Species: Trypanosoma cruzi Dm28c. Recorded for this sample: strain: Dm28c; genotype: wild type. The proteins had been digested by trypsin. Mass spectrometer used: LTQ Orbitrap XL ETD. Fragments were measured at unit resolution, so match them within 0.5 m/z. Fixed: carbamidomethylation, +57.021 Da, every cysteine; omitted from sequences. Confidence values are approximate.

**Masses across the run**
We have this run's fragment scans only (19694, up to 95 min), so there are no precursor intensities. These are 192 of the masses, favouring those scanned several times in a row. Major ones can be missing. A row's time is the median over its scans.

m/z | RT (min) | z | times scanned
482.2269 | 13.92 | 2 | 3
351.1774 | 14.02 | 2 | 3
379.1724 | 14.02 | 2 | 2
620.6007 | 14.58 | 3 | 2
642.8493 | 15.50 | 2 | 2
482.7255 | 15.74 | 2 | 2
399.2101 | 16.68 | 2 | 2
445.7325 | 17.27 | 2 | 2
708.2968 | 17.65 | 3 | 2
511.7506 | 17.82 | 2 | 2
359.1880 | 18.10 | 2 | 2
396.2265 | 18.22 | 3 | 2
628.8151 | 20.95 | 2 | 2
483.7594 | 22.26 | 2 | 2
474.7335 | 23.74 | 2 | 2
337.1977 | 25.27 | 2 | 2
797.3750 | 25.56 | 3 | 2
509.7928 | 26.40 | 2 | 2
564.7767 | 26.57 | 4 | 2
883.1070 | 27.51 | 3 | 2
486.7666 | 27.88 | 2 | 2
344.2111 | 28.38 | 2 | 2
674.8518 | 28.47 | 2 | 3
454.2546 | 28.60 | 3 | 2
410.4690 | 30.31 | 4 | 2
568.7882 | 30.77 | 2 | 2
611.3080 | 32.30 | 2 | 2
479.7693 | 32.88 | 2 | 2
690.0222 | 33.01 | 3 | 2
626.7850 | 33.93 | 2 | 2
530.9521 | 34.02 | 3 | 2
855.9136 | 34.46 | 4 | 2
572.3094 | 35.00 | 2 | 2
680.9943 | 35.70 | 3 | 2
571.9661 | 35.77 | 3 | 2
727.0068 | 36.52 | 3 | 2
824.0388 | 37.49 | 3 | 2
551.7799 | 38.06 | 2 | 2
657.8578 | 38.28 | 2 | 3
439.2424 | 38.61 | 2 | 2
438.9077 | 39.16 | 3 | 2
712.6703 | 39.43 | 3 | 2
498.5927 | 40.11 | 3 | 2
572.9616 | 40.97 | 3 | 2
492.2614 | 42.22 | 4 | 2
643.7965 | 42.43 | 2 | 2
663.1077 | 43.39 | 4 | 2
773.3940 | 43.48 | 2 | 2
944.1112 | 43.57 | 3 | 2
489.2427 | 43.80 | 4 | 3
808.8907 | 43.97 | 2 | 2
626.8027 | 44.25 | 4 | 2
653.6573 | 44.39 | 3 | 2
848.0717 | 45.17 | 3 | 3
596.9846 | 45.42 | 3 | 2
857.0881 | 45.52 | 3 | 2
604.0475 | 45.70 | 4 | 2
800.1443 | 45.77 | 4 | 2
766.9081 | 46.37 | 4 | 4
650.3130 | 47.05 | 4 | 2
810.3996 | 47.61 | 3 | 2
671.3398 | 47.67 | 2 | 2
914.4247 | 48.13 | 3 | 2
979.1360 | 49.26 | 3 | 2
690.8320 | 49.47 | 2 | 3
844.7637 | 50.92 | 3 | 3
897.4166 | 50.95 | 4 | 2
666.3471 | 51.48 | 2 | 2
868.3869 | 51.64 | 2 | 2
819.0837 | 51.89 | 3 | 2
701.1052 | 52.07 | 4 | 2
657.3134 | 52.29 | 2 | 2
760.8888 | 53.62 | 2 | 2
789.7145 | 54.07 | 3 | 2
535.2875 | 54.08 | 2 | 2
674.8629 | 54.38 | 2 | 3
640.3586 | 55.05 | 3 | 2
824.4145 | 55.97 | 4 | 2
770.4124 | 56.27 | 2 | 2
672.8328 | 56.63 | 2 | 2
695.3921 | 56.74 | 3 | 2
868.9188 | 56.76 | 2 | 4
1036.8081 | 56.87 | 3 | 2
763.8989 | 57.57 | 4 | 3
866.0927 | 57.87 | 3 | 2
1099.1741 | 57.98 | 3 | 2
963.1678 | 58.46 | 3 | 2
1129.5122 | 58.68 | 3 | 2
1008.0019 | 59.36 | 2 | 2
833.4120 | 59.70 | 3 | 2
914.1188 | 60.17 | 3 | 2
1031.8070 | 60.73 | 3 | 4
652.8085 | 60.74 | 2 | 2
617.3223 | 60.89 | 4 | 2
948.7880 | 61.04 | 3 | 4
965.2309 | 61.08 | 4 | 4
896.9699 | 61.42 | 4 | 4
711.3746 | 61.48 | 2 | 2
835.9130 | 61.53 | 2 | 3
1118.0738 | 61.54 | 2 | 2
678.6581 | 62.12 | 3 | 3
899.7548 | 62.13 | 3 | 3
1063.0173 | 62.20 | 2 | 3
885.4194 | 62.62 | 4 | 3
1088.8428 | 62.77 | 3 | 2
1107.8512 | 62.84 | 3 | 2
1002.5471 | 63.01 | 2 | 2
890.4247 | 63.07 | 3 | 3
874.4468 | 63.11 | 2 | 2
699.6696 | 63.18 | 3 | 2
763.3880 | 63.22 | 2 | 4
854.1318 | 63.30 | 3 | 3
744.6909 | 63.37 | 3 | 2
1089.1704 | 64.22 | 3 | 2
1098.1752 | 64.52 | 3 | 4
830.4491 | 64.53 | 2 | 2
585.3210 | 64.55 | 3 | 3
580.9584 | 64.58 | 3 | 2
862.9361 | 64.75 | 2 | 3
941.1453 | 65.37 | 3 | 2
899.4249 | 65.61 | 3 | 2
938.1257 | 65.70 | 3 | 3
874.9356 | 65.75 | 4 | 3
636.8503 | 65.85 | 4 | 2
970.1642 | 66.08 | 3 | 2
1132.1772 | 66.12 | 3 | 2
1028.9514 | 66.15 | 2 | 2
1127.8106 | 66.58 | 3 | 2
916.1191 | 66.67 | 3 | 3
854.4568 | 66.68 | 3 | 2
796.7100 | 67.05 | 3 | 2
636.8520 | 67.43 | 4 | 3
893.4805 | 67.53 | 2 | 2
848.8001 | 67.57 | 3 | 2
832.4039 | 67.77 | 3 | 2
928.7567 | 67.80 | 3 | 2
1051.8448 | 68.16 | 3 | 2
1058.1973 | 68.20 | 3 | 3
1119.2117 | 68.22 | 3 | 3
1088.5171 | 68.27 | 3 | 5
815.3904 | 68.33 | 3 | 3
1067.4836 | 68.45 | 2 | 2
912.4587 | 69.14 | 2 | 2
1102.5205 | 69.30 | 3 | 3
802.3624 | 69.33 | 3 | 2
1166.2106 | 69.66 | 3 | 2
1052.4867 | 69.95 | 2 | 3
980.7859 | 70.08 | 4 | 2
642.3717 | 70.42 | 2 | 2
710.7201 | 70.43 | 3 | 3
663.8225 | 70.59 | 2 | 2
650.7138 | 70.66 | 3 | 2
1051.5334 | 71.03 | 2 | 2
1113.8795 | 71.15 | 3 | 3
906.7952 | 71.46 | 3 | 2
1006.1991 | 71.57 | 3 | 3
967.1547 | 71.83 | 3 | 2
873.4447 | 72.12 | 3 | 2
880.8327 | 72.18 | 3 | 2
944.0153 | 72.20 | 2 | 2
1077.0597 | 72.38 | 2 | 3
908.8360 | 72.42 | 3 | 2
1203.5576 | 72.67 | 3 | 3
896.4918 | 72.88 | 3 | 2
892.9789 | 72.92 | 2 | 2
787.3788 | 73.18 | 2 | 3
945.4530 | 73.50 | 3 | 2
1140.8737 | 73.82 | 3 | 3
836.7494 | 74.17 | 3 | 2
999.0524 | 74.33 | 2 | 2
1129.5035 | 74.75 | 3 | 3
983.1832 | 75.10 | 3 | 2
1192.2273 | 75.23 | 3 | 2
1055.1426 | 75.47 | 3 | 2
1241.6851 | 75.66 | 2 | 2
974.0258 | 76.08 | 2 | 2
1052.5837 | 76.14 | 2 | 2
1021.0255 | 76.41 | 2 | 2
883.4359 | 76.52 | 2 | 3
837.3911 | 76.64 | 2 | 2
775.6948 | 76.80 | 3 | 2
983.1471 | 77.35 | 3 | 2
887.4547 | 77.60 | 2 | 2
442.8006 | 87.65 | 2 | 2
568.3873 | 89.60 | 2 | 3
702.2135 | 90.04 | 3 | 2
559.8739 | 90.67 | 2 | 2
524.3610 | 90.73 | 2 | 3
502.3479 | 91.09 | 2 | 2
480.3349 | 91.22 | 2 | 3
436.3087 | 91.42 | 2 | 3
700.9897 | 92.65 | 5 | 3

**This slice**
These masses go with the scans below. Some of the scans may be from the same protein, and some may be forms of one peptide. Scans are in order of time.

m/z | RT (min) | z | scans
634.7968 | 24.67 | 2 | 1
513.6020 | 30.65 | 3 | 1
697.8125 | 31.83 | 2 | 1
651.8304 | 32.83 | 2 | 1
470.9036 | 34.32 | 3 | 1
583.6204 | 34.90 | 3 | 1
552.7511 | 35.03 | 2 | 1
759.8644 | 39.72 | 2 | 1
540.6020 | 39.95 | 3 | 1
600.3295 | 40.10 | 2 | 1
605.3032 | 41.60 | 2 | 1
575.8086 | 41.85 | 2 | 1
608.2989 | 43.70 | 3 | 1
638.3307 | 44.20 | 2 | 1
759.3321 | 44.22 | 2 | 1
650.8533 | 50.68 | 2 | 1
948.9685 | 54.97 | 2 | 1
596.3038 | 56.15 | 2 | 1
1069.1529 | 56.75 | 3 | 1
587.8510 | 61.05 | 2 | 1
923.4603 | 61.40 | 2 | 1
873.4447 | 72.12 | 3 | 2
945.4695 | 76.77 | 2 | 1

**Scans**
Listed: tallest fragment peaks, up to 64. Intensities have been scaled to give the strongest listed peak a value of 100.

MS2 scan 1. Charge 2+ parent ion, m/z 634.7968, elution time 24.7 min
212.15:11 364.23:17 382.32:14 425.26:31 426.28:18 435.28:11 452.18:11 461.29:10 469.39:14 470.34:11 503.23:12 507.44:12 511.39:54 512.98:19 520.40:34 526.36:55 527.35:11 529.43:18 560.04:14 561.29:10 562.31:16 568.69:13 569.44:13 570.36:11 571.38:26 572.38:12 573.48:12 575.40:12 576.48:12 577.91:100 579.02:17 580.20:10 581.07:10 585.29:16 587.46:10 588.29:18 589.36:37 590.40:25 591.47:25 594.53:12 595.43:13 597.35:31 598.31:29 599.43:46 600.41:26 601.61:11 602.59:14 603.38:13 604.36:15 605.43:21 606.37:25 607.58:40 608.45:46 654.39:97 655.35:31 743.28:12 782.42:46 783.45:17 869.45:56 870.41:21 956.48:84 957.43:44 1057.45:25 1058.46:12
Top candidate: NPTSSQGATSYR (99%)
Source protein: Flagellum attachment zone protein 4 (C4B63_2g211, A0A2V2W1Q6)
Marked peaks:
b(2) 212.15
y(3) 425.26
y(8)(2+) 435.28
y(4) 526.36
y(4) isotope 527.35
y(10)(2+) 529.43
y(11)(2+) 577.91
y(5) 597.35
y(6) 654.39
y(6) isotope 655.35
b(8) 743.28
y(7) 782.42
y(7) isotope 783.45
y(8) 869.45
y(8) isotope 870.41
y(9) 956.48
y(9) isotope 957.43
y(10) 1057.45
y(10) isotope 1058.46

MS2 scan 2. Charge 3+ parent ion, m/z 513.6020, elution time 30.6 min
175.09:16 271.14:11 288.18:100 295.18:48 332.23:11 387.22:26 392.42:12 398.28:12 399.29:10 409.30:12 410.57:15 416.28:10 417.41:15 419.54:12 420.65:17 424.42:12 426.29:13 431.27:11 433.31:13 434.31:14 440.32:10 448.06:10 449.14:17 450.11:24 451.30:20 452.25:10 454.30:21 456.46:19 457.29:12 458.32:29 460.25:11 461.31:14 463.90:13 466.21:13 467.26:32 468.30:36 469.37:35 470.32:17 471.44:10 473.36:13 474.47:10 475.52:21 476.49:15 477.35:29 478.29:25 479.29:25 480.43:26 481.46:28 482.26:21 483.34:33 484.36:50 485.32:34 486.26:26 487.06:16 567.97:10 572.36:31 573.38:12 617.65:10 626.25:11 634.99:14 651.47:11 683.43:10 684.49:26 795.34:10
Top candidate: KNHSLEEENAVLR (99%)
Source protein: Flagellum attachment zone protein 4 (C4B63_2g211, A0A2V2W1Q6)
Marked peaks:
y(1) 175.09
y(2)-17 271.14
y(2) 288.18
y(3) 387.22
y(4)-18 440.32
y(4) 458.32
b(4) 467.26
y(8)(2+) 480.43
b(8)(2+) 484.36
y(5) 572.36
y(5) isotope 573.38
b(11)(2+) 626.25

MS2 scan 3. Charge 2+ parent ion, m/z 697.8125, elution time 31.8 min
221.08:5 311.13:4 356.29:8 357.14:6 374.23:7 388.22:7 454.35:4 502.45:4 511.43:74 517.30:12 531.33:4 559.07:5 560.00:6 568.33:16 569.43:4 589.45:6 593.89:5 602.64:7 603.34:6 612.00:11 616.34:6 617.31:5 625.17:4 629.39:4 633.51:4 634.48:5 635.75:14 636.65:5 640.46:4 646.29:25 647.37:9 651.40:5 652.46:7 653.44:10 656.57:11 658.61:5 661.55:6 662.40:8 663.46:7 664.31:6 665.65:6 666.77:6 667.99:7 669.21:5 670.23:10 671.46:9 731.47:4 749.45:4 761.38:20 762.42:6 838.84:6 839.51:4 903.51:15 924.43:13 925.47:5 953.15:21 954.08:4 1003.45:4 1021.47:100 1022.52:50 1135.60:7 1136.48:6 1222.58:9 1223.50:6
Top candidate: TASNPYDEENVR (99%)
Source protein: Flagellum attachment zone protein 4 (C4B63_2g211, A0A2V2W1Q6)
Marked peaks:
b(4)-18 356.29
b(4) 374.23
y(3) 388.22
y(8)(2+) 511.43
y(4) 517.30
y(9)(2+) 568.33
y(10)(2+) 612.00
b(6)-18 616.34
y(5)-17 629.39
y(5) 646.29
y(5) isotope 647.37
b(7)-18 731.47
b(7) 749.45
y(6) 761.38
y(6) isotope 762.42
y(7) 924.43
y(7) isotope 925.47
y(8)-18 1003.45
y(8) 1021.47
y(8) isotope 1022.52
y(9) 1135.60
y(10) 1222.58
y(10) isotope 1223.50

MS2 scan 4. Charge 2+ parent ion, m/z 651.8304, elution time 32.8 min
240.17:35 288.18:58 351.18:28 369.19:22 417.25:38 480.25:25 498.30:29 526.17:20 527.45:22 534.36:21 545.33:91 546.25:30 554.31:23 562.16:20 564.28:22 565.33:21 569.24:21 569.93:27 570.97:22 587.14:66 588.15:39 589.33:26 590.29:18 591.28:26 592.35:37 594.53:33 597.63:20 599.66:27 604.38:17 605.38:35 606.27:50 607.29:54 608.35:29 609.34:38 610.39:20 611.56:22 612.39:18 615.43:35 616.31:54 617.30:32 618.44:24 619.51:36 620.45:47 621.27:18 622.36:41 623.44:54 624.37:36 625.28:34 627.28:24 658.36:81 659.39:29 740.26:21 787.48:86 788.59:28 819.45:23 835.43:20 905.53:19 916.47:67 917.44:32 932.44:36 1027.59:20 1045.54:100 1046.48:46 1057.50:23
Top candidate: EKEEELQELR (99%)
Source protein: Flagellum attachment zone protein 4 (C4B63_2g211, A0A2V2W1Q6)
Marked peaks:
b(2)-18 240.17
y(2) 288.18
b(3)-18 369.19
y(3) 417.25
b(4)-18 498.30
y(4) 545.33
y(4) isotope 546.25
b(5)-18 627.28
y(5) 658.36
y(5) isotope 659.39
b(6)-18 740.26
y(6) 787.48
y(6) isotope 788.59
y(7) 916.47
y(7) isotope 917.44
y(8) 1045.54
y(8) isotope 1046.48

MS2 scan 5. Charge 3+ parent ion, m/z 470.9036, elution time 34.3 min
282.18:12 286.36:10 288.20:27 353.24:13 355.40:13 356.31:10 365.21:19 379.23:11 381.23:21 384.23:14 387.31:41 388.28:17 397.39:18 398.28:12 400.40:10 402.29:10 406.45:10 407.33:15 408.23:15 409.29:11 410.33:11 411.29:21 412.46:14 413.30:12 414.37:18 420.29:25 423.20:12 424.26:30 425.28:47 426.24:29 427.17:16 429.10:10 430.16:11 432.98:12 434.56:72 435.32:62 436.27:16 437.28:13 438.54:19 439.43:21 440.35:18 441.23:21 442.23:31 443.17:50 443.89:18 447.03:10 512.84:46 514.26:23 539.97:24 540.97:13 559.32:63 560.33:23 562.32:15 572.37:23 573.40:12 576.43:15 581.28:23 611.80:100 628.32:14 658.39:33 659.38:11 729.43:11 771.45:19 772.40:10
Top candidate: NHSLEEENAVLR (35%)
Source protein: Flagellum attachment zone protein 4 (C4B63_2g211, A0A2V2W1Q6), if the peptide is right
Marked peaks:
y(2) 288.20
y(3) 387.31
b(7)(2+) 420.29
b(9)(2+) 512.84
b(10)(2+) 562.32
y(5) 572.37
b(5) 581.28

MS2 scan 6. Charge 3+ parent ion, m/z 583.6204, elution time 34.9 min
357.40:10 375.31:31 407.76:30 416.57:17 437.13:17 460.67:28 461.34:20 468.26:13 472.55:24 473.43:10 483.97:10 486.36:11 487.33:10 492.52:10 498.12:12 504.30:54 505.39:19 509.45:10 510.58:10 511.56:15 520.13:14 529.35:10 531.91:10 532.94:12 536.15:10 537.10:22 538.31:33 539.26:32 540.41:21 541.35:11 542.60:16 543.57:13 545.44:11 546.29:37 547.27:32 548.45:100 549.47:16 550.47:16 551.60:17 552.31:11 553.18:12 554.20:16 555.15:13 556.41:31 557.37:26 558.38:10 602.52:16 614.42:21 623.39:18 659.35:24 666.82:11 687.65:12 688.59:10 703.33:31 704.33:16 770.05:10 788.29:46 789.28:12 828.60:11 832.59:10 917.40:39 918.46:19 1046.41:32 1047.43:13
Top candidate: RMEEIEEEKAELSR (99%)
Source protein: Flagellum attachment zone protein 4 (C4B63_2g211, A0A2V2W1Q6)
Marked peaks:
y(3) 375.31
y(4) 504.30
y(4) isotope 505.39
b(4) 546.29
y(10)(2+) 602.52
b(10)(2+) 623.39
b(5) 659.35
y(11)(2+) 666.82
y(6) 703.33
y(6) isotope 704.33
b(6) or b(13)(2+) 788.29
b(7) 917.40
b(7) isotope 918.46
b(8) 1046.41
b(8) isotope 1047.43

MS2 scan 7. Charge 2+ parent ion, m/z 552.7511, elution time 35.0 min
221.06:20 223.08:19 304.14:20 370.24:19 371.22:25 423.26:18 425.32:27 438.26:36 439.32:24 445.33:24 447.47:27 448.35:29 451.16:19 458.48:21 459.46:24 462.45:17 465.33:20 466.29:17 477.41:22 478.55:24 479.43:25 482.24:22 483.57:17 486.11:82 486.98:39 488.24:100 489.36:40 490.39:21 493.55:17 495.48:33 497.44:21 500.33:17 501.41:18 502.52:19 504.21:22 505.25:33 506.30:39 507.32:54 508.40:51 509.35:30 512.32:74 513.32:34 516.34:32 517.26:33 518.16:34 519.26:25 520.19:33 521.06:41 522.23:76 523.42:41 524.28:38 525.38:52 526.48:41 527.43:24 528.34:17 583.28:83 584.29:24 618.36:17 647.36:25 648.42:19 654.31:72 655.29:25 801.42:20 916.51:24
Top candidate: STDFAASSYR (99%)
Source protein: Flagellum attachment zone protein 4 (C4B63_2g211, A0A2V2W1Q6)
Marked peaks:
b(3) 304.14
a(4) 423.26
y(3) 425.32
b(4) 451.16
b(5)-18 504.21
y(4) 512.32
y(4) isotope 513.32
b(5) 522.23
y(5) 583.28
y(5) isotope 584.29
y(6) 654.31
y(6) isotope 655.29
y(7) 801.42
y(8) 916.51

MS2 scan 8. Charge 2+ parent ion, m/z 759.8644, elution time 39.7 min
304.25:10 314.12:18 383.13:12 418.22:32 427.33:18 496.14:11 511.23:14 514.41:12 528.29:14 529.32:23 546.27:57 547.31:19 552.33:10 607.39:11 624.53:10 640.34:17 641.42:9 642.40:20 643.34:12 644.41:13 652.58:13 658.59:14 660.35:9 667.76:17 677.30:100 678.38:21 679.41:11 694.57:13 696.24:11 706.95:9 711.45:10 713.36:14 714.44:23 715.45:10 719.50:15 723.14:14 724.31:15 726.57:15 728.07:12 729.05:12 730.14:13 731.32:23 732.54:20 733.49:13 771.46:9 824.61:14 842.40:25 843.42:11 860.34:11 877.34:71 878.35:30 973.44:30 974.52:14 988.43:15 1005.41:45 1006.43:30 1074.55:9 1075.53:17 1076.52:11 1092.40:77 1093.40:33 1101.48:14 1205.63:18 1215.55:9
Top candidate: LAELSQEAMQNER (99%)
Source protein: Flagellum attachment zone protein 4 (C4B63_2g211, A0A2V2W1Q6)
Marked peaks:
y(2) 304.25
b(3) 314.12
y(3) 418.22
b(4) 427.33
b(5) 514.41
y(4) 546.27
y(4) isotope 547.31
b(6) 642.40
y(11)(2+) 667.76
y(5) 677.30
y(5) isotope 678.38
y(6)-17 731.32
b(7) 771.46
b(8) 842.40
b(8) isotope 843.42
y(7)-17 860.34
y(7) 877.34
y(7) isotope 878.35
b(9) 973.44
b(9) isotope 974.52
y(8)-17 988.43
y(8) 1005.41
y(8) isotope 1006.43
y(9) 1092.40
y(9) isotope 1093.40
b(10) 1101.48
y(10) 1205.63
b(11) 1215.55

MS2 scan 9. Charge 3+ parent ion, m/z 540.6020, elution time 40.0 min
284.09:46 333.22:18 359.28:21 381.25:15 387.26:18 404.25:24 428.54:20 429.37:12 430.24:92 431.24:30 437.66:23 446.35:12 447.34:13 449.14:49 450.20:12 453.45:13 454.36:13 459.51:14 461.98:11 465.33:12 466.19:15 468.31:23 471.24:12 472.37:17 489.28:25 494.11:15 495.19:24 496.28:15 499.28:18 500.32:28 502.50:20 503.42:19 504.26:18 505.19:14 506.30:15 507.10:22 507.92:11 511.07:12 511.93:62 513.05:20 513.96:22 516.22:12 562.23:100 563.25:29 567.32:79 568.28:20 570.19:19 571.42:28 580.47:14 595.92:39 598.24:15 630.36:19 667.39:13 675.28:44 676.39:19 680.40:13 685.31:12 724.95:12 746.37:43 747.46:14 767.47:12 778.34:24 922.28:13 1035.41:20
Top candidate: (-17.03)-QDAYHSPASIHAALR (99%)
Source protein: Flagellum attachment zone protein 4 (C4B63_2g211, A0A2V2W1Q6)
Marked peaks:
y(5)(2+) 284.09
y(3) 359.28
y(4) 430.24
y(4) isotope 431.24
y(9)(2+) 468.31
y(10)(2+) 511.93
y(5) 567.32
y(5) isotope 568.28
y(11)(2+) 580.47
b(11)(2+) 595.92
b(5) 598.24
y(6) 680.40
b(6) 685.31
y(7) 767.47

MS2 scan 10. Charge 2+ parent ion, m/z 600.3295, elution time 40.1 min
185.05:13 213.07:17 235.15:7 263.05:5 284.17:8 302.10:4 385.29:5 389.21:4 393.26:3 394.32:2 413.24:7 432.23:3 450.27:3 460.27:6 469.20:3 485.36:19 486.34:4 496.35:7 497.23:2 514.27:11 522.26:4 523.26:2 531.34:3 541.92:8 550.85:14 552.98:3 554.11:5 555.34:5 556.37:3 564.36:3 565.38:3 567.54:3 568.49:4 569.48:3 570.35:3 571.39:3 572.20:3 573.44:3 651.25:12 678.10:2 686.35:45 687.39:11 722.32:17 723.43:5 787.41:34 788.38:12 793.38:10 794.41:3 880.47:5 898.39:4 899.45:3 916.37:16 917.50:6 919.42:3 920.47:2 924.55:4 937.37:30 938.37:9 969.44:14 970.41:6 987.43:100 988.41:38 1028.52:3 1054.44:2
Top candidate: VIAETPEALEK (99%)
Source protein: Flagellum attachment zone protein 4 (C4B63_2g211, A0A2V2W1Q6)
Marked peaks:
a(2) 185.05
b(2) 213.07
b(3) 284.17
y(3) 389.21
b(4) 413.24
y(4) 460.27
y(9)-18(2+) 485.36
b(5)-18 496.35
b(5)-18 isotope 497.23
b(5) 514.27
y(10)-18(2+) 541.92
y(10)(2+) 550.85
y(5)-17 572.20
y(6) 686.35
y(6) isotope 687.39
b(7)-18 722.32
b(7)-18 isotope 723.43
y(7) 787.41
y(7) isotope 788.38
b(8)-18 793.38
b(8)-18 isotope 794.41
y(8)-18 898.39
y(8) 916.37
y(8) isotope 917.50
b(9) 924.55
y(9)-18 969.44
y(9) 987.43
y(9) isotope 988.41

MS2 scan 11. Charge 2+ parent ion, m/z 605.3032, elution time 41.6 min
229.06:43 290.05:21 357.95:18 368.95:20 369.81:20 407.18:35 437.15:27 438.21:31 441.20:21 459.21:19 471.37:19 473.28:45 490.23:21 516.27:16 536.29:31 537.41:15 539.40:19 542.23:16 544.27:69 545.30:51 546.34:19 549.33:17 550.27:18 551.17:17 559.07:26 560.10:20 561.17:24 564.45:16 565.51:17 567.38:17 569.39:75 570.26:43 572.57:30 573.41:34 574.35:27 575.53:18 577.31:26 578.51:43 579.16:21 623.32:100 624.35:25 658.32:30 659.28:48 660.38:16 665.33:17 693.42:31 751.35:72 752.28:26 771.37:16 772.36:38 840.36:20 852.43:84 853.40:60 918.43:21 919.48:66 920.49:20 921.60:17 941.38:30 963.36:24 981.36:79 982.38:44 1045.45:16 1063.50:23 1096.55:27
Top candidate: LDETQSEFIK (99%)
Source protein: Flagellum attachment zone protein 4 (C4B63_2g211, A0A2V2W1Q6)
Marked peaks:
b(2) 229.06
y(3) 407.18
b(4)-18 441.20
b(4) 459.21
y(4) 536.29
y(5) 623.32
y(5) isotope 624.35
y(6) 751.35
y(6) isotope 752.28
y(7) 852.43
y(8) 981.36
y(8) isotope 982.38
b(9)-18 1045.45
b(9) 1063.50
y(9) 1096.55

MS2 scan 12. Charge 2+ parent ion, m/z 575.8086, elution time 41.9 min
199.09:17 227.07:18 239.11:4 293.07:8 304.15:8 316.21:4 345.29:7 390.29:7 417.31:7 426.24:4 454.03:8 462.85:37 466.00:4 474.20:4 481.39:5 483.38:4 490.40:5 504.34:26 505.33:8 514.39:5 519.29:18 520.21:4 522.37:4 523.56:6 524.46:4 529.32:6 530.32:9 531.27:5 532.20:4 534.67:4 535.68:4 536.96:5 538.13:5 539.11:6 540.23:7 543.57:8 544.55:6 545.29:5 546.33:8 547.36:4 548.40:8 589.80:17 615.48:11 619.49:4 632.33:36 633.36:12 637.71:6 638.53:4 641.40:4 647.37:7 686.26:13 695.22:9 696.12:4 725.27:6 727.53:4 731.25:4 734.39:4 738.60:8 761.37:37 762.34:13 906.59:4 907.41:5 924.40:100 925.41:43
Top candidate: LLYEQSIER (99%)
Source protein: Flagellum attachment zone protein 4 (C4B63_2g211, A0A2V2W1Q6)
Marked peaks:
a(2) 199.09
b(2) 227.07
y(2) 304.15
b(3) 390.29
y(3) 417.31
y(7)(2+) 462.85
y(4) 504.34
y(4) isotope 505.33
b(4) 519.29
b(4) isotope 520.21
y(5) 632.33
y(5) isotope 633.36
b(5) 647.37
b(6) 734.39
y(6) 761.37
y(6) isotope 762.34
y(7)-17 907.41
y(7) 924.40
y(7) isotope 925.41

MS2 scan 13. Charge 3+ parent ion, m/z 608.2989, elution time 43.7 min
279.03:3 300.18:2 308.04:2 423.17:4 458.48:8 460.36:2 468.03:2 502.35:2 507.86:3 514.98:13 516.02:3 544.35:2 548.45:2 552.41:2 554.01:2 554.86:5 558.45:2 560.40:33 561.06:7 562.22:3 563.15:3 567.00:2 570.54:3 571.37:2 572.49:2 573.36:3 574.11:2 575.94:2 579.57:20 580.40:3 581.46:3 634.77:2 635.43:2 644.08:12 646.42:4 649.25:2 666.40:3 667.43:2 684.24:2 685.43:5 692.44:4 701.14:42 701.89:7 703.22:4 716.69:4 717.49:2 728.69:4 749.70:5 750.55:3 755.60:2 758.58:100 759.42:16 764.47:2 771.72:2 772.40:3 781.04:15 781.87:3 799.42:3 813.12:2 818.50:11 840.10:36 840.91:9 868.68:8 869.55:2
Top candidate: SGYDNEELGLREEIAK (99%)
Source protein: Flagellum attachment zone protein 4 (C4B63_2g211, A0A2V2W1Q6)
Marked peaks:
b(3) 308.04
b(4) 423.17
y(8)(2+) 458.48
y(4) 460.36
y(9)(2+) 514.98
y(14)(3+) 560.40
y(10)(2+) or y(15)(3+) 579.57
y(11)(2+) 644.08
y(12)(2+) 701.14
y(13)(2+) 758.58
y(14)(2+) 840.10
y(15)(2+) 868.68

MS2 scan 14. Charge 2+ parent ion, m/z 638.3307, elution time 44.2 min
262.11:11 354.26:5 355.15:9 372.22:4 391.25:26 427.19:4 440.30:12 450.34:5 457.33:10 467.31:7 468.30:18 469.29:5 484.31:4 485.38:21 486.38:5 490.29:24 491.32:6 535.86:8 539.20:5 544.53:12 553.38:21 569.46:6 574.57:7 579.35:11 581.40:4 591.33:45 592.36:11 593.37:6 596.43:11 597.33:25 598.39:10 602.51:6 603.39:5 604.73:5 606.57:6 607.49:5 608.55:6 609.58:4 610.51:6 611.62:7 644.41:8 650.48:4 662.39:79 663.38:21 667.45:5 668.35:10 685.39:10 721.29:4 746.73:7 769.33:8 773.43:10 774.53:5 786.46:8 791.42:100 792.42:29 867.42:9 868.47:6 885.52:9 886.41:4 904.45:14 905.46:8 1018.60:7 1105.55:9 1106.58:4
Top candidate: GISNLEATVESR (99%)
Source protein: Flagellum attachment zone protein 4 (C4B63_2g211, A0A2V2W1Q6)
Marked peaks:
y(2) 262.11
b(4)-18 354.26
b(4)-17 355.15
b(4) 372.22
y(3) 391.25
a(5) 457.33
b(5)-18 467.31
b(5)-17 468.30
b(5)-17 isotope 469.29
b(5) 485.38
b(5) isotope 486.38
y(4) 490.29
y(4) isotope 491.32
y(10)(2+) 553.38
y(5) 591.33
y(5) isotope 592.36
b(6)-18 596.43
b(6)-17 597.33
b(6)-17 isotope 598.39
y(6)-18 644.41
y(6) 662.39
y(6) isotope 663.38
b(7)-18 667.45
b(7)-17 668.35
b(7) 685.39
b(8)-17 769.33
y(7)-18 773.43
y(7)-18 isotope 774.53
b(8) 786.46
y(7) 791.42
y(7) isotope 792.42
b(9)-18 867.42
b(9) 885.52
y(8) 904.45
y(8) isotope 905.46
y(9) 1018.60
y(10) 1105.55
y(10) isotope 1106.58

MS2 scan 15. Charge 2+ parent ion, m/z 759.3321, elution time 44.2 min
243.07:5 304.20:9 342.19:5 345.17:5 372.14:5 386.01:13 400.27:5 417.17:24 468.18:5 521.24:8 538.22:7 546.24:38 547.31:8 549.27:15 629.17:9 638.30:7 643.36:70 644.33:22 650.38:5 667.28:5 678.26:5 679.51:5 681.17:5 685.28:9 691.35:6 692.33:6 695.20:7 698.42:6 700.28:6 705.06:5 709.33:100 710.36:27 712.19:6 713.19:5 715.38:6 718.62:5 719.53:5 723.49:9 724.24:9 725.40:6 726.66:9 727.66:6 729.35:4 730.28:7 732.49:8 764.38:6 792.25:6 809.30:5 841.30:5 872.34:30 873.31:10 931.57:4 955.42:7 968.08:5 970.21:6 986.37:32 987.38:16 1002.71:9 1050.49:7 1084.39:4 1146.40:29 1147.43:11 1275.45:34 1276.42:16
Top candidate: LEECNYYELER (99%)
Source protein: Flagellum attachment zone protein 4 (C4B63_2g211, A0A2V2W1Q6)
Marked peaks:
b(2) 243.07
y(2) 304.20
b(3) 372.14
y(3) 417.17
y(4) 546.24
y(4) isotope 547.31
b(5)-17 629.17
y(9)(2+) 638.30
y(5)-18 691.35
y(5)-17 692.33
y(5) 709.33
y(5) isotope 710.36
b(6)-17 792.25
b(6) 809.30
y(6) 872.34
y(6) isotope 873.31
b(7)-17 955.42
y(7) 986.37
y(7) isotope 987.38
b(8)-17 1084.39
y(8) 1146.40
y(8) isotope 1147.43
y(9) 1275.45
y(9) isotope 1276.42

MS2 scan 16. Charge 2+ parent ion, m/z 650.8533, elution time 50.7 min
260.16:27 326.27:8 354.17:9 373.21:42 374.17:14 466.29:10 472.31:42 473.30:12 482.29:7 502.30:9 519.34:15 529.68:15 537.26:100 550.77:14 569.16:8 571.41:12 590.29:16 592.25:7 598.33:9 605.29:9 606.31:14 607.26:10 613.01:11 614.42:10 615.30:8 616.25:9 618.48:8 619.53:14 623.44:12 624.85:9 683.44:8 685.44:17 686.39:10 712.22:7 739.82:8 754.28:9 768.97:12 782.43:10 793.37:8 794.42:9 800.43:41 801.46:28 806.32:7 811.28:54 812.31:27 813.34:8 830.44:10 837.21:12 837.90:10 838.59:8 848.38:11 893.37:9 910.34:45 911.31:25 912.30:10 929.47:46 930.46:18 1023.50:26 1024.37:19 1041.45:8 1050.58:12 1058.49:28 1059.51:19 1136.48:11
Top candidate: ELEEDNVVILK (99%)
Source protein: Flagellum attachment zone protein 4 (C4B63_2g211, A0A2V2W1Q6)
Marked peaks:
y(2) 260.16
b(3)-18 354.17
y(3) 373.21
y(3) isotope 374.17
y(4) 472.31
y(4) isotope 473.30
y(5) 571.41
b(5) 616.25
y(6) 685.44
y(6) isotope 686.39
b(6)-18 712.22
y(7)-18 782.43
y(7) 800.43
b(7)-18 811.28
b(8)-18 910.34
y(8) 929.47
y(8) isotope 930.46
b(9)-18 1023.50
b(9)-18 isotope 1024.37
y(9) 1058.49
y(9) isotope 1059.51
b(10)-18 1136.48

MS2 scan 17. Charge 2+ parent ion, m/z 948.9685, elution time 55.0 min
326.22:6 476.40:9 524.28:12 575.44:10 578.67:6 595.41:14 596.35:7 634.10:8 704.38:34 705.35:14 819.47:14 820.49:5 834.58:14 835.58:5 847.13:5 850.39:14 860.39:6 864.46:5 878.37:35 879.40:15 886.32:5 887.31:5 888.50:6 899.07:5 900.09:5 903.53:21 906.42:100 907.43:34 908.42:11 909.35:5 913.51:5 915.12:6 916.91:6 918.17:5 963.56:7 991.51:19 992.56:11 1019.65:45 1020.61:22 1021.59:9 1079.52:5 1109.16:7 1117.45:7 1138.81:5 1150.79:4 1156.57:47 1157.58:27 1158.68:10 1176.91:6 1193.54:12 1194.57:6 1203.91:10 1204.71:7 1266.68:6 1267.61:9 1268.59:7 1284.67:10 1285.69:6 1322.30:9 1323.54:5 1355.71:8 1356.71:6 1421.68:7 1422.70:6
Top candidate: (-17.03)-QSLETAQHISDEVSTIR (99%)
Source protein: Flagellum attachment zone protein 4 (C4B63_2g211, A0A2V2W1Q6)
Marked peaks:
y(4) 476.40
b(5)-18 524.28
y(5) 575.44
b(6)-18 595.41
y(6) 704.38
y(6) isotope 705.35
y(7) 819.47
y(7) isotope 820.49
a(8) or y(15)(2+) 850.39
b(8)-18 860.39
b(8) 878.37
b(8) isotope 879.40
y(8)-18 888.50
y(8) 906.42
y(8) isotope 907.43
a(9) 963.56
b(9) 991.51
b(9) isotope 992.56
y(9) 1019.65
y(9) isotope 1020.61
y(10) 1156.57
y(10) isotope 1157.58
b(11) 1193.54
b(11) isotope 1194.57
y(11)-18 1266.68
y(11)-17 1267.61
y(11)-17 isotope 1268.59
y(11) 1284.67
y(11) isotope 1285.69
y(12) 1355.71
y(12) isotope 1356.71
b(13) 1421.68
b(13) isotope 1422.70

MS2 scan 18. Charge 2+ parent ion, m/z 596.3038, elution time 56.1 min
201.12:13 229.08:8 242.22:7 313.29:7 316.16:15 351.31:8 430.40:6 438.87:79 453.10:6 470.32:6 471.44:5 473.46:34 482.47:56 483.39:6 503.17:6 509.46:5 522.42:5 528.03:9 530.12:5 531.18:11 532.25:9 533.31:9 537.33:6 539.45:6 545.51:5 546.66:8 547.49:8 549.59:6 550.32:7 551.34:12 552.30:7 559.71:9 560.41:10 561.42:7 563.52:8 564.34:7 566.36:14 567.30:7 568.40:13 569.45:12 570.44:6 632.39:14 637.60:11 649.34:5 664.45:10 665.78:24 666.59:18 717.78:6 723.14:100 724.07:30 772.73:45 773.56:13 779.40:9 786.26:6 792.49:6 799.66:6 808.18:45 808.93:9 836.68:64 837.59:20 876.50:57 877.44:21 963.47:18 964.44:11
Top candidate: DLSPFTNLER (80%)
Source protein: Uncharacterized protein (C4B63_38g75, A0A2V2V9T7), if the peptide is right
Marked peaks:
a(2) 201.12
b(2) 229.08
b(3) 316.16
y(7)(2+) 438.87
y(8)(2+) 482.47
y(4) 531.18
b(5) 560.41
y(5) 632.39
y(6) 779.40
y(7) 876.50
y(7) isotope 877.44
y(8) 963.47
y(8) isotope 964.44

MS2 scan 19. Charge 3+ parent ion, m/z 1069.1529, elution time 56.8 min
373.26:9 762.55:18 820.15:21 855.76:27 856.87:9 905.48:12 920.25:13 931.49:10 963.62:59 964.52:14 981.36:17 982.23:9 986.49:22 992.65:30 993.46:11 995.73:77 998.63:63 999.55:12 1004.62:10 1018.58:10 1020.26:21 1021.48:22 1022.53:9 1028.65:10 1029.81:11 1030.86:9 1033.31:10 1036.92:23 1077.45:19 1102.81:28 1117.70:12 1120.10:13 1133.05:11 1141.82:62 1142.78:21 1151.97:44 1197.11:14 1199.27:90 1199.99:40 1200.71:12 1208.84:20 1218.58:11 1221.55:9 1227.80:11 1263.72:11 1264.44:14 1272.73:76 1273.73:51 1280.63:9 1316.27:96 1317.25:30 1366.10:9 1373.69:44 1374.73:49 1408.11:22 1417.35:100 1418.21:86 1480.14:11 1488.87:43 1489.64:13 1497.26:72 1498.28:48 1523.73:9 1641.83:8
Top candidate: VLCSDSFDENLSEADASRLDETQSEFIK (99%)
Source protein: Flagellum attachment zone protein 4 (C4B63_2g211, A0A2V2W1Q6)
Marked peaks:
b(3) 373.26
y(13)(2+) 762.55
y(14)(2+) 820.15
y(15)(2+) 855.76
y(16)(2+) 920.25
y(17)(2+) 963.62
y(8) 981.36
y(8) isotope 982.23
y(26)(3+) or b(18)(2+) 998.63
y(18)(2+) 1020.26
y(19)(2+) 1077.45
y(20)(2+) 1141.82
y(21)(2+) 1199.27
y(22)(2+) 1272.73
b(11) 1280.63
y(23)(2+) 1316.27
y(24)(2+) 1373.69
y(25)(2+) 1417.35
y(26)(2+) 1497.26
y(13) 1523.73

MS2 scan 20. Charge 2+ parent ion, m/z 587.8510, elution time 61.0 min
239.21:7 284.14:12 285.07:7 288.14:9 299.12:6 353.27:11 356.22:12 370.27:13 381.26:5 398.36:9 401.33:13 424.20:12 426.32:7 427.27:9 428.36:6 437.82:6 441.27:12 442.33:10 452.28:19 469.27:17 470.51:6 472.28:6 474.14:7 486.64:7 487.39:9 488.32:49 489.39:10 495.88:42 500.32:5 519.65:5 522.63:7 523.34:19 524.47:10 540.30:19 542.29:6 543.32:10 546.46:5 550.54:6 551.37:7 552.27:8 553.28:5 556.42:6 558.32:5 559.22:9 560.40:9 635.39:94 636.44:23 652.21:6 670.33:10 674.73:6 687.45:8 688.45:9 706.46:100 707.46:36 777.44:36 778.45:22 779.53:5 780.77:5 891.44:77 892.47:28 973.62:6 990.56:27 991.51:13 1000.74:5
Top candidate: LAVNAAFSLLR (99%)
Source protein: Flagellum attachment zone protein 4 (C4B63_2g211, A0A2V2W1Q6)
Marked peaks:
b(3) 284.14
y(2) 288.14
a(4) 370.27
b(4)-17 381.26
b(4) 398.36
y(3) 401.33
a(5) 441.27
b(5)-17 452.28
b(5) 469.27
y(4) 488.32
y(4) isotope 489.39
y(9)(2+) 495.88
b(6)-17 523.34
b(6) 540.30
y(5) 635.39
y(5) isotope 636.44
b(7)-17 670.33
b(7) 687.45
y(6)-18 688.45
y(6) 706.46
y(6) isotope 707.46
y(7) 777.44
y(7) isotope 778.45
y(8) 891.44
y(8) isotope 892.47
y(9)-17 973.62
y(9) 990.56
y(9) isotope 991.51

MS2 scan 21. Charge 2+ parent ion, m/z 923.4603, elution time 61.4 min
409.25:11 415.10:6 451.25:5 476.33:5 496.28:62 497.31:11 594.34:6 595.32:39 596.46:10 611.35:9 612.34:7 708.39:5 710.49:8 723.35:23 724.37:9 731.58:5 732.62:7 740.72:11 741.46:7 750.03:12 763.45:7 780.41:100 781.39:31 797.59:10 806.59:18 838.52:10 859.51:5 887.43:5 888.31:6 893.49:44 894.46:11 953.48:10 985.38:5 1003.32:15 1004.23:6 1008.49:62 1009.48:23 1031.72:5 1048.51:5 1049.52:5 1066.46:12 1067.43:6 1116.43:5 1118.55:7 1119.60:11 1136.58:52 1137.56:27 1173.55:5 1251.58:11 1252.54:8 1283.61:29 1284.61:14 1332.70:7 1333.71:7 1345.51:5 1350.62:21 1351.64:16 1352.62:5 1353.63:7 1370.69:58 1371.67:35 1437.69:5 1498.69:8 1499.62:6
Top candidate: YALQSFQDLGQVSFSR (99%)
Source protein: Flagellum attachment zone protein 4 (C4B63_2g211, A0A2V2W1Q6)
Marked peaks:
y(3) 409.25
b(4) 476.33
y(4) 496.28
y(4) isotope 497.31
y(5) 595.32
y(5) isotope 596.46
b(6) 710.49
y(6) 723.35
y(6) isotope 724.37
y(13)(2+) 750.03
y(7)-17 763.45
y(7) 780.41
y(7) isotope 781.39
y(14)-18(2+) 797.59
y(14)(2+) 806.59
b(7) 838.52
y(8) 893.49
y(8) isotope 894.46
b(8) 953.48
y(9) 1008.49
y(9) isotope 1009.48
b(9)-18 1048.51
b(9) 1066.46
b(9) isotope 1067.43
y(10)-18 1118.55
y(10)-17 1119.60
y(10) 1136.58
y(10) isotope 1137.56
b(11) 1251.58
b(11) isotope 1252.54
y(11) 1283.61
y(11) isotope 1284.61
b(12)-18 1332.70
b(12) 1350.62
b(12) isotope 1351.64
y(12)-17 1353.63
y(12) 1370.69
y(12) isotope 1371.67
b(13) 1437.69
y(13) 1498.69
y(13) isotope 1499.62

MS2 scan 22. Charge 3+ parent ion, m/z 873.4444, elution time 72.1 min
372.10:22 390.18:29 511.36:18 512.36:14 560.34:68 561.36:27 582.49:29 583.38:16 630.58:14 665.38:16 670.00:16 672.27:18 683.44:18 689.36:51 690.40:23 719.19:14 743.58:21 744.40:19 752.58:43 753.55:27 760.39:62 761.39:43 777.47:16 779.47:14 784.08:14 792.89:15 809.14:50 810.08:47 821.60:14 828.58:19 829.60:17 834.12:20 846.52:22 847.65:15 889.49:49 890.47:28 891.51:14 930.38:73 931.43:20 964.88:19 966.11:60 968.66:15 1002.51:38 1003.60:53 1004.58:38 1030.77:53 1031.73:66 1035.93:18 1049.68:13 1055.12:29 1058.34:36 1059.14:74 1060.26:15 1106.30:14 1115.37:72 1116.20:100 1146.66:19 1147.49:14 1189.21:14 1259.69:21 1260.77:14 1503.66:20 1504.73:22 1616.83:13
Top candidate: LQGVIATYDGQLDELLEAEGIENK (99%)
Source protein: Flagellum attachment zone protein 4 (C4B63_2g211, A0A2V2W1Q6)
Marked peaks:
y(3) 390.18
b(5) 511.36
y(5) 560.34
y(5) isotope 561.36
b(6) 582.49
b(12)(2+) 630.58
b(7)-18 665.38
b(7) 683.44
y(6) 689.36
y(6) isotope 690.40
b(14)-18(2+) 743.58
b(14)(2+) 752.58
y(7) 760.39
b(15)(2+) 809.14
b(8) 846.52
b(8) isotope 847.65
y(8) 889.49
y(8) isotope 890.47
b(17)(2+) 930.38
y(17)(2+) 968.66
y(9) 1002.51
b(20)-18(2+) 1049.68
b(20)(2+) 1058.34
b(21)-18(2+) 1106.30
b(21)(2+) 1115.37
b(11) 1146.66
b(11) isotope 1147.49
y(22)(2+) 1189.21
b(12) 1259.69
b(12) isotope 1260.77
b(14) 1503.66
b(14) isotope 1504.73
b(15) 1616.83

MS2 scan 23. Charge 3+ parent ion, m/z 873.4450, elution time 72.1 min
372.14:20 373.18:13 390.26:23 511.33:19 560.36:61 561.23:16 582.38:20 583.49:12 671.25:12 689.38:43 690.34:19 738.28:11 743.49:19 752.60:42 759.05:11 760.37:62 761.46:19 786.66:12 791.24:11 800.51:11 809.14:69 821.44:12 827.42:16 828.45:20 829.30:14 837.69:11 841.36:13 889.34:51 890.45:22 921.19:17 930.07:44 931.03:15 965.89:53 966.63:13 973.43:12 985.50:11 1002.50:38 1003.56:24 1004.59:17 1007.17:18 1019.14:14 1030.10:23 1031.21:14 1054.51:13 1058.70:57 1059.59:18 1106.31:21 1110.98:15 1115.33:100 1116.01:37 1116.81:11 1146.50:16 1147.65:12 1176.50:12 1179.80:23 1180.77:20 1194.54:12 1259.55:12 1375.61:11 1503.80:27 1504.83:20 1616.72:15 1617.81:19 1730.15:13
Same precursor as scan 22 and at about the same time. Recurring here: that scan's b(20)(2+), b(21)(2+), y(3), y(5), y(6), y(7), y(8) and y(9).
Top candidate: LQGVIATYDGQLDELLEAEGIENK (99%)
Source protein: Flagellum attachment zone protein 4 (C4B63_2g211, A0A2V2W1Q6)
Marked peaks:
y(3) 390.26
b(5) 511.33
y(5) 560.36
y(5) isotope 561.23
b(6) 582.38
y(6) 689.38
y(6) isotope 690.34
b(14)(2+) 752.60
y(7) 760.37
y(7) isotope 761.46
b(15)(2+) 809.14
b(8)-18 828.45
y(8) 889.34
y(8) isotope 890.45
b(17)-18(2+) 921.19
b(17)(2+) 930.07
b(18)(2+) 965.89
y(9)-17 985.50
y(9) 1002.50
y(9) isotope 1003.56
y(18)(2+) 1019.14
b(19)(2+) 1030.10
y(19)(2+) 1054.51
b(20)(2+) 1058.70
b(21)-18(2+) 1106.31
y(20)(2+) 1110.98
b(21)(2+) 1115.33
b(11) 1146.50
b(11) isotope 1147.65
b(22)(2+) 1179.80
b(12) 1259.55
b(14) 1503.80
b(14) isotope 1504.83
b(15) 1616.72

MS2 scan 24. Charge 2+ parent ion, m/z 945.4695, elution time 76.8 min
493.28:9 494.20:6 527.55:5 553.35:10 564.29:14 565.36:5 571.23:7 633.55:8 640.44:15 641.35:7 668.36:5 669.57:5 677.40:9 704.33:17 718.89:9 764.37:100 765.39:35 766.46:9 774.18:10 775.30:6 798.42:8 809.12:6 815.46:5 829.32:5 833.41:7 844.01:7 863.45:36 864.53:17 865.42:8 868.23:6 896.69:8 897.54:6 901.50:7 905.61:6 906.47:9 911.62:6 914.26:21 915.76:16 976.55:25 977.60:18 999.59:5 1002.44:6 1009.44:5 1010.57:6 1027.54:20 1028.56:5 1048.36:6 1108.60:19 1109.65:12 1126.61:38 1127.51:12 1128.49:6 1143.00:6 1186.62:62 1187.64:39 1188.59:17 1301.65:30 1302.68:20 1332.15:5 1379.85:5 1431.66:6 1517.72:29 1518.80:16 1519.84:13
Top candidate: N(+0.98)GTVSEDPILVSLACWK (90%)
Source protein: Flagellum attachment zone protein 4 (C4B63_2g211, A0A2V2W1Q6)
Marked peaks:
y(3) 493.28
y(4) 564.29
y(4) isotope 565.36
b(6)-18 571.23
y(5) 677.40
b(7) 704.33
y(6) 764.37
y(6) isotope 765.39
y(14)(2+) 809.12
y(7) 863.45
y(7) isotope 864.53
y(8) 976.55
y(8) isotope 977.60
a(10) 999.59
b(10)-18 1009.44
b(10)-17 1010.57
b(10) 1027.54
b(10) isotope 1028.56
b(11)-18 1108.60
b(11)-18 isotope 1109.65
b(11) 1126.61
b(11) isotope 1127.51
y(10) 1186.62
y(10) isotope 1187.64
y(11) 1301.65
y(11) isotope 1302.68
b(14)-18 1379.85
y(13) 1517.72
y(13) isotope 1518.80

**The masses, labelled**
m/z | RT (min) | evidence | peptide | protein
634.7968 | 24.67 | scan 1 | NPTSSQGATSYR | Flagellum attachment zone protein 4 (A0A2V2W1Q6)
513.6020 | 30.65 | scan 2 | KNHSLEEENAVLR | Flagellum attachment zone protein 4 (A0A2V2W1Q6)
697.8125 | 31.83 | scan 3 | TASNPYDEENVR | Flagellum attachment zone protein 4 (A0A2V2W1Q6)
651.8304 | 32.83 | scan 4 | EKEEELQELR | Flagellum attachment zone protein 4 (A0A2V2W1Q6)
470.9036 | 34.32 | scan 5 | NHSLEEENAVLR (only a guess) | Flagellum attachment zone protein 4 (A0A2V2W1Q6), if the peptide is right
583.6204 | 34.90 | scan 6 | RMEEIEEEKAELSR | Flagellum attachment zone protein 4 (A0A2V2W1Q6)
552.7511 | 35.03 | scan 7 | STDFAASSYR | Flagellum attachment zone protein 4 (A0A2V2W1Q6)
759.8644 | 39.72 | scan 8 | LAELSQEAMQNER | Flagellum attachment zone protein 4 (A0A2V2W1Q6)
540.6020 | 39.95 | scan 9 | (-17.03)-QDAYHSPASIHAALR | Flagellum attachment zone protein 4 (A0A2V2W1Q6)
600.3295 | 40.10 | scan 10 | VIAETPEALEK | Flagellum attachment zone protein 4 (A0A2V2W1Q6)
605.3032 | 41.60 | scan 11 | LDETQSEFIK | Flagellum attachment zone protein 4 (A0A2V2W1Q6)
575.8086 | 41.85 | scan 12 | LLYEQSIER | Flagellum attachment zone protein 4 (A0A2V2W1Q6)
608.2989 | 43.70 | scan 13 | SGYDNEELGLREEIAK | Flagellum attachment zone protein 4 (A0A2V2W1Q6)
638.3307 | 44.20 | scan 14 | GISNLEATVESR | Flagellum attachment zone protein 4 (A0A2V2W1Q6)
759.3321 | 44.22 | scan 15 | LEECNYYELER | Flagellum attachment zone protein 4 (A0A2V2W1Q6)
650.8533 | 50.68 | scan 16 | ELEEDNVVILK | Flagellum attachment zone protein 4 (A0A2V2W1Q6)
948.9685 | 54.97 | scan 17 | (-17.03)-QSLETAQHISDEVSTIR | Flagellum attachment zone protein 4 (A0A2V2W1Q6)
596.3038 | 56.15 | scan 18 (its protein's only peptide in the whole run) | DLSPFTNLER (uncertain) | Uncharacterized protein (A0A2V2V9T7), if the peptide is right (rests on one peptide)
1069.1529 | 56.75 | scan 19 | VLCSDSFDENLSEADASRLDETQSEFIK | Flagellum attachment zone protein 4 (A0A2V2W1Q6)
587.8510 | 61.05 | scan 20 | LAVNAAFSLLR | Flagellum attachment zone protein 4 (A0A2V2W1Q6)
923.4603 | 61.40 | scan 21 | YALQSFQDLGQVSFSR | Flagellum attachment zone protein 4 (A0A2V2W1Q6)
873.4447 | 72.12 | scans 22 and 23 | LQGVIATYDGQLDELLEAEGIENK | Flagellum attachment zone protein 4 (A0A2V2W1Q6)
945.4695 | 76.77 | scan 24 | N(+0.98)GTVSEDPILVSLACWK | Flagellum attachment zone protein 4 (A0A2V2W1Q6)

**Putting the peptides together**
- Scans 1, 2, 3, 4, 6, 7, 8, 9, 10, 11, 12, 13, 14, 15, 16, 17, 19, 20, 21, 22, 23 and 24: 21 peptides of Flagellum attachment zone protein 4 (C4B63_2g211, A0A2V2W1Q6). These scans cover residues 3-17, 132-148, 175-188, 232-242, 260-287, 335-347, 361-388, 467-475, 504-513, 564-580, 703-714, 725-747, 770-782, 823-862, 943-953, 1003-1013 and 1034-1043 of its 1068 residues. Scan 5 may belong here too.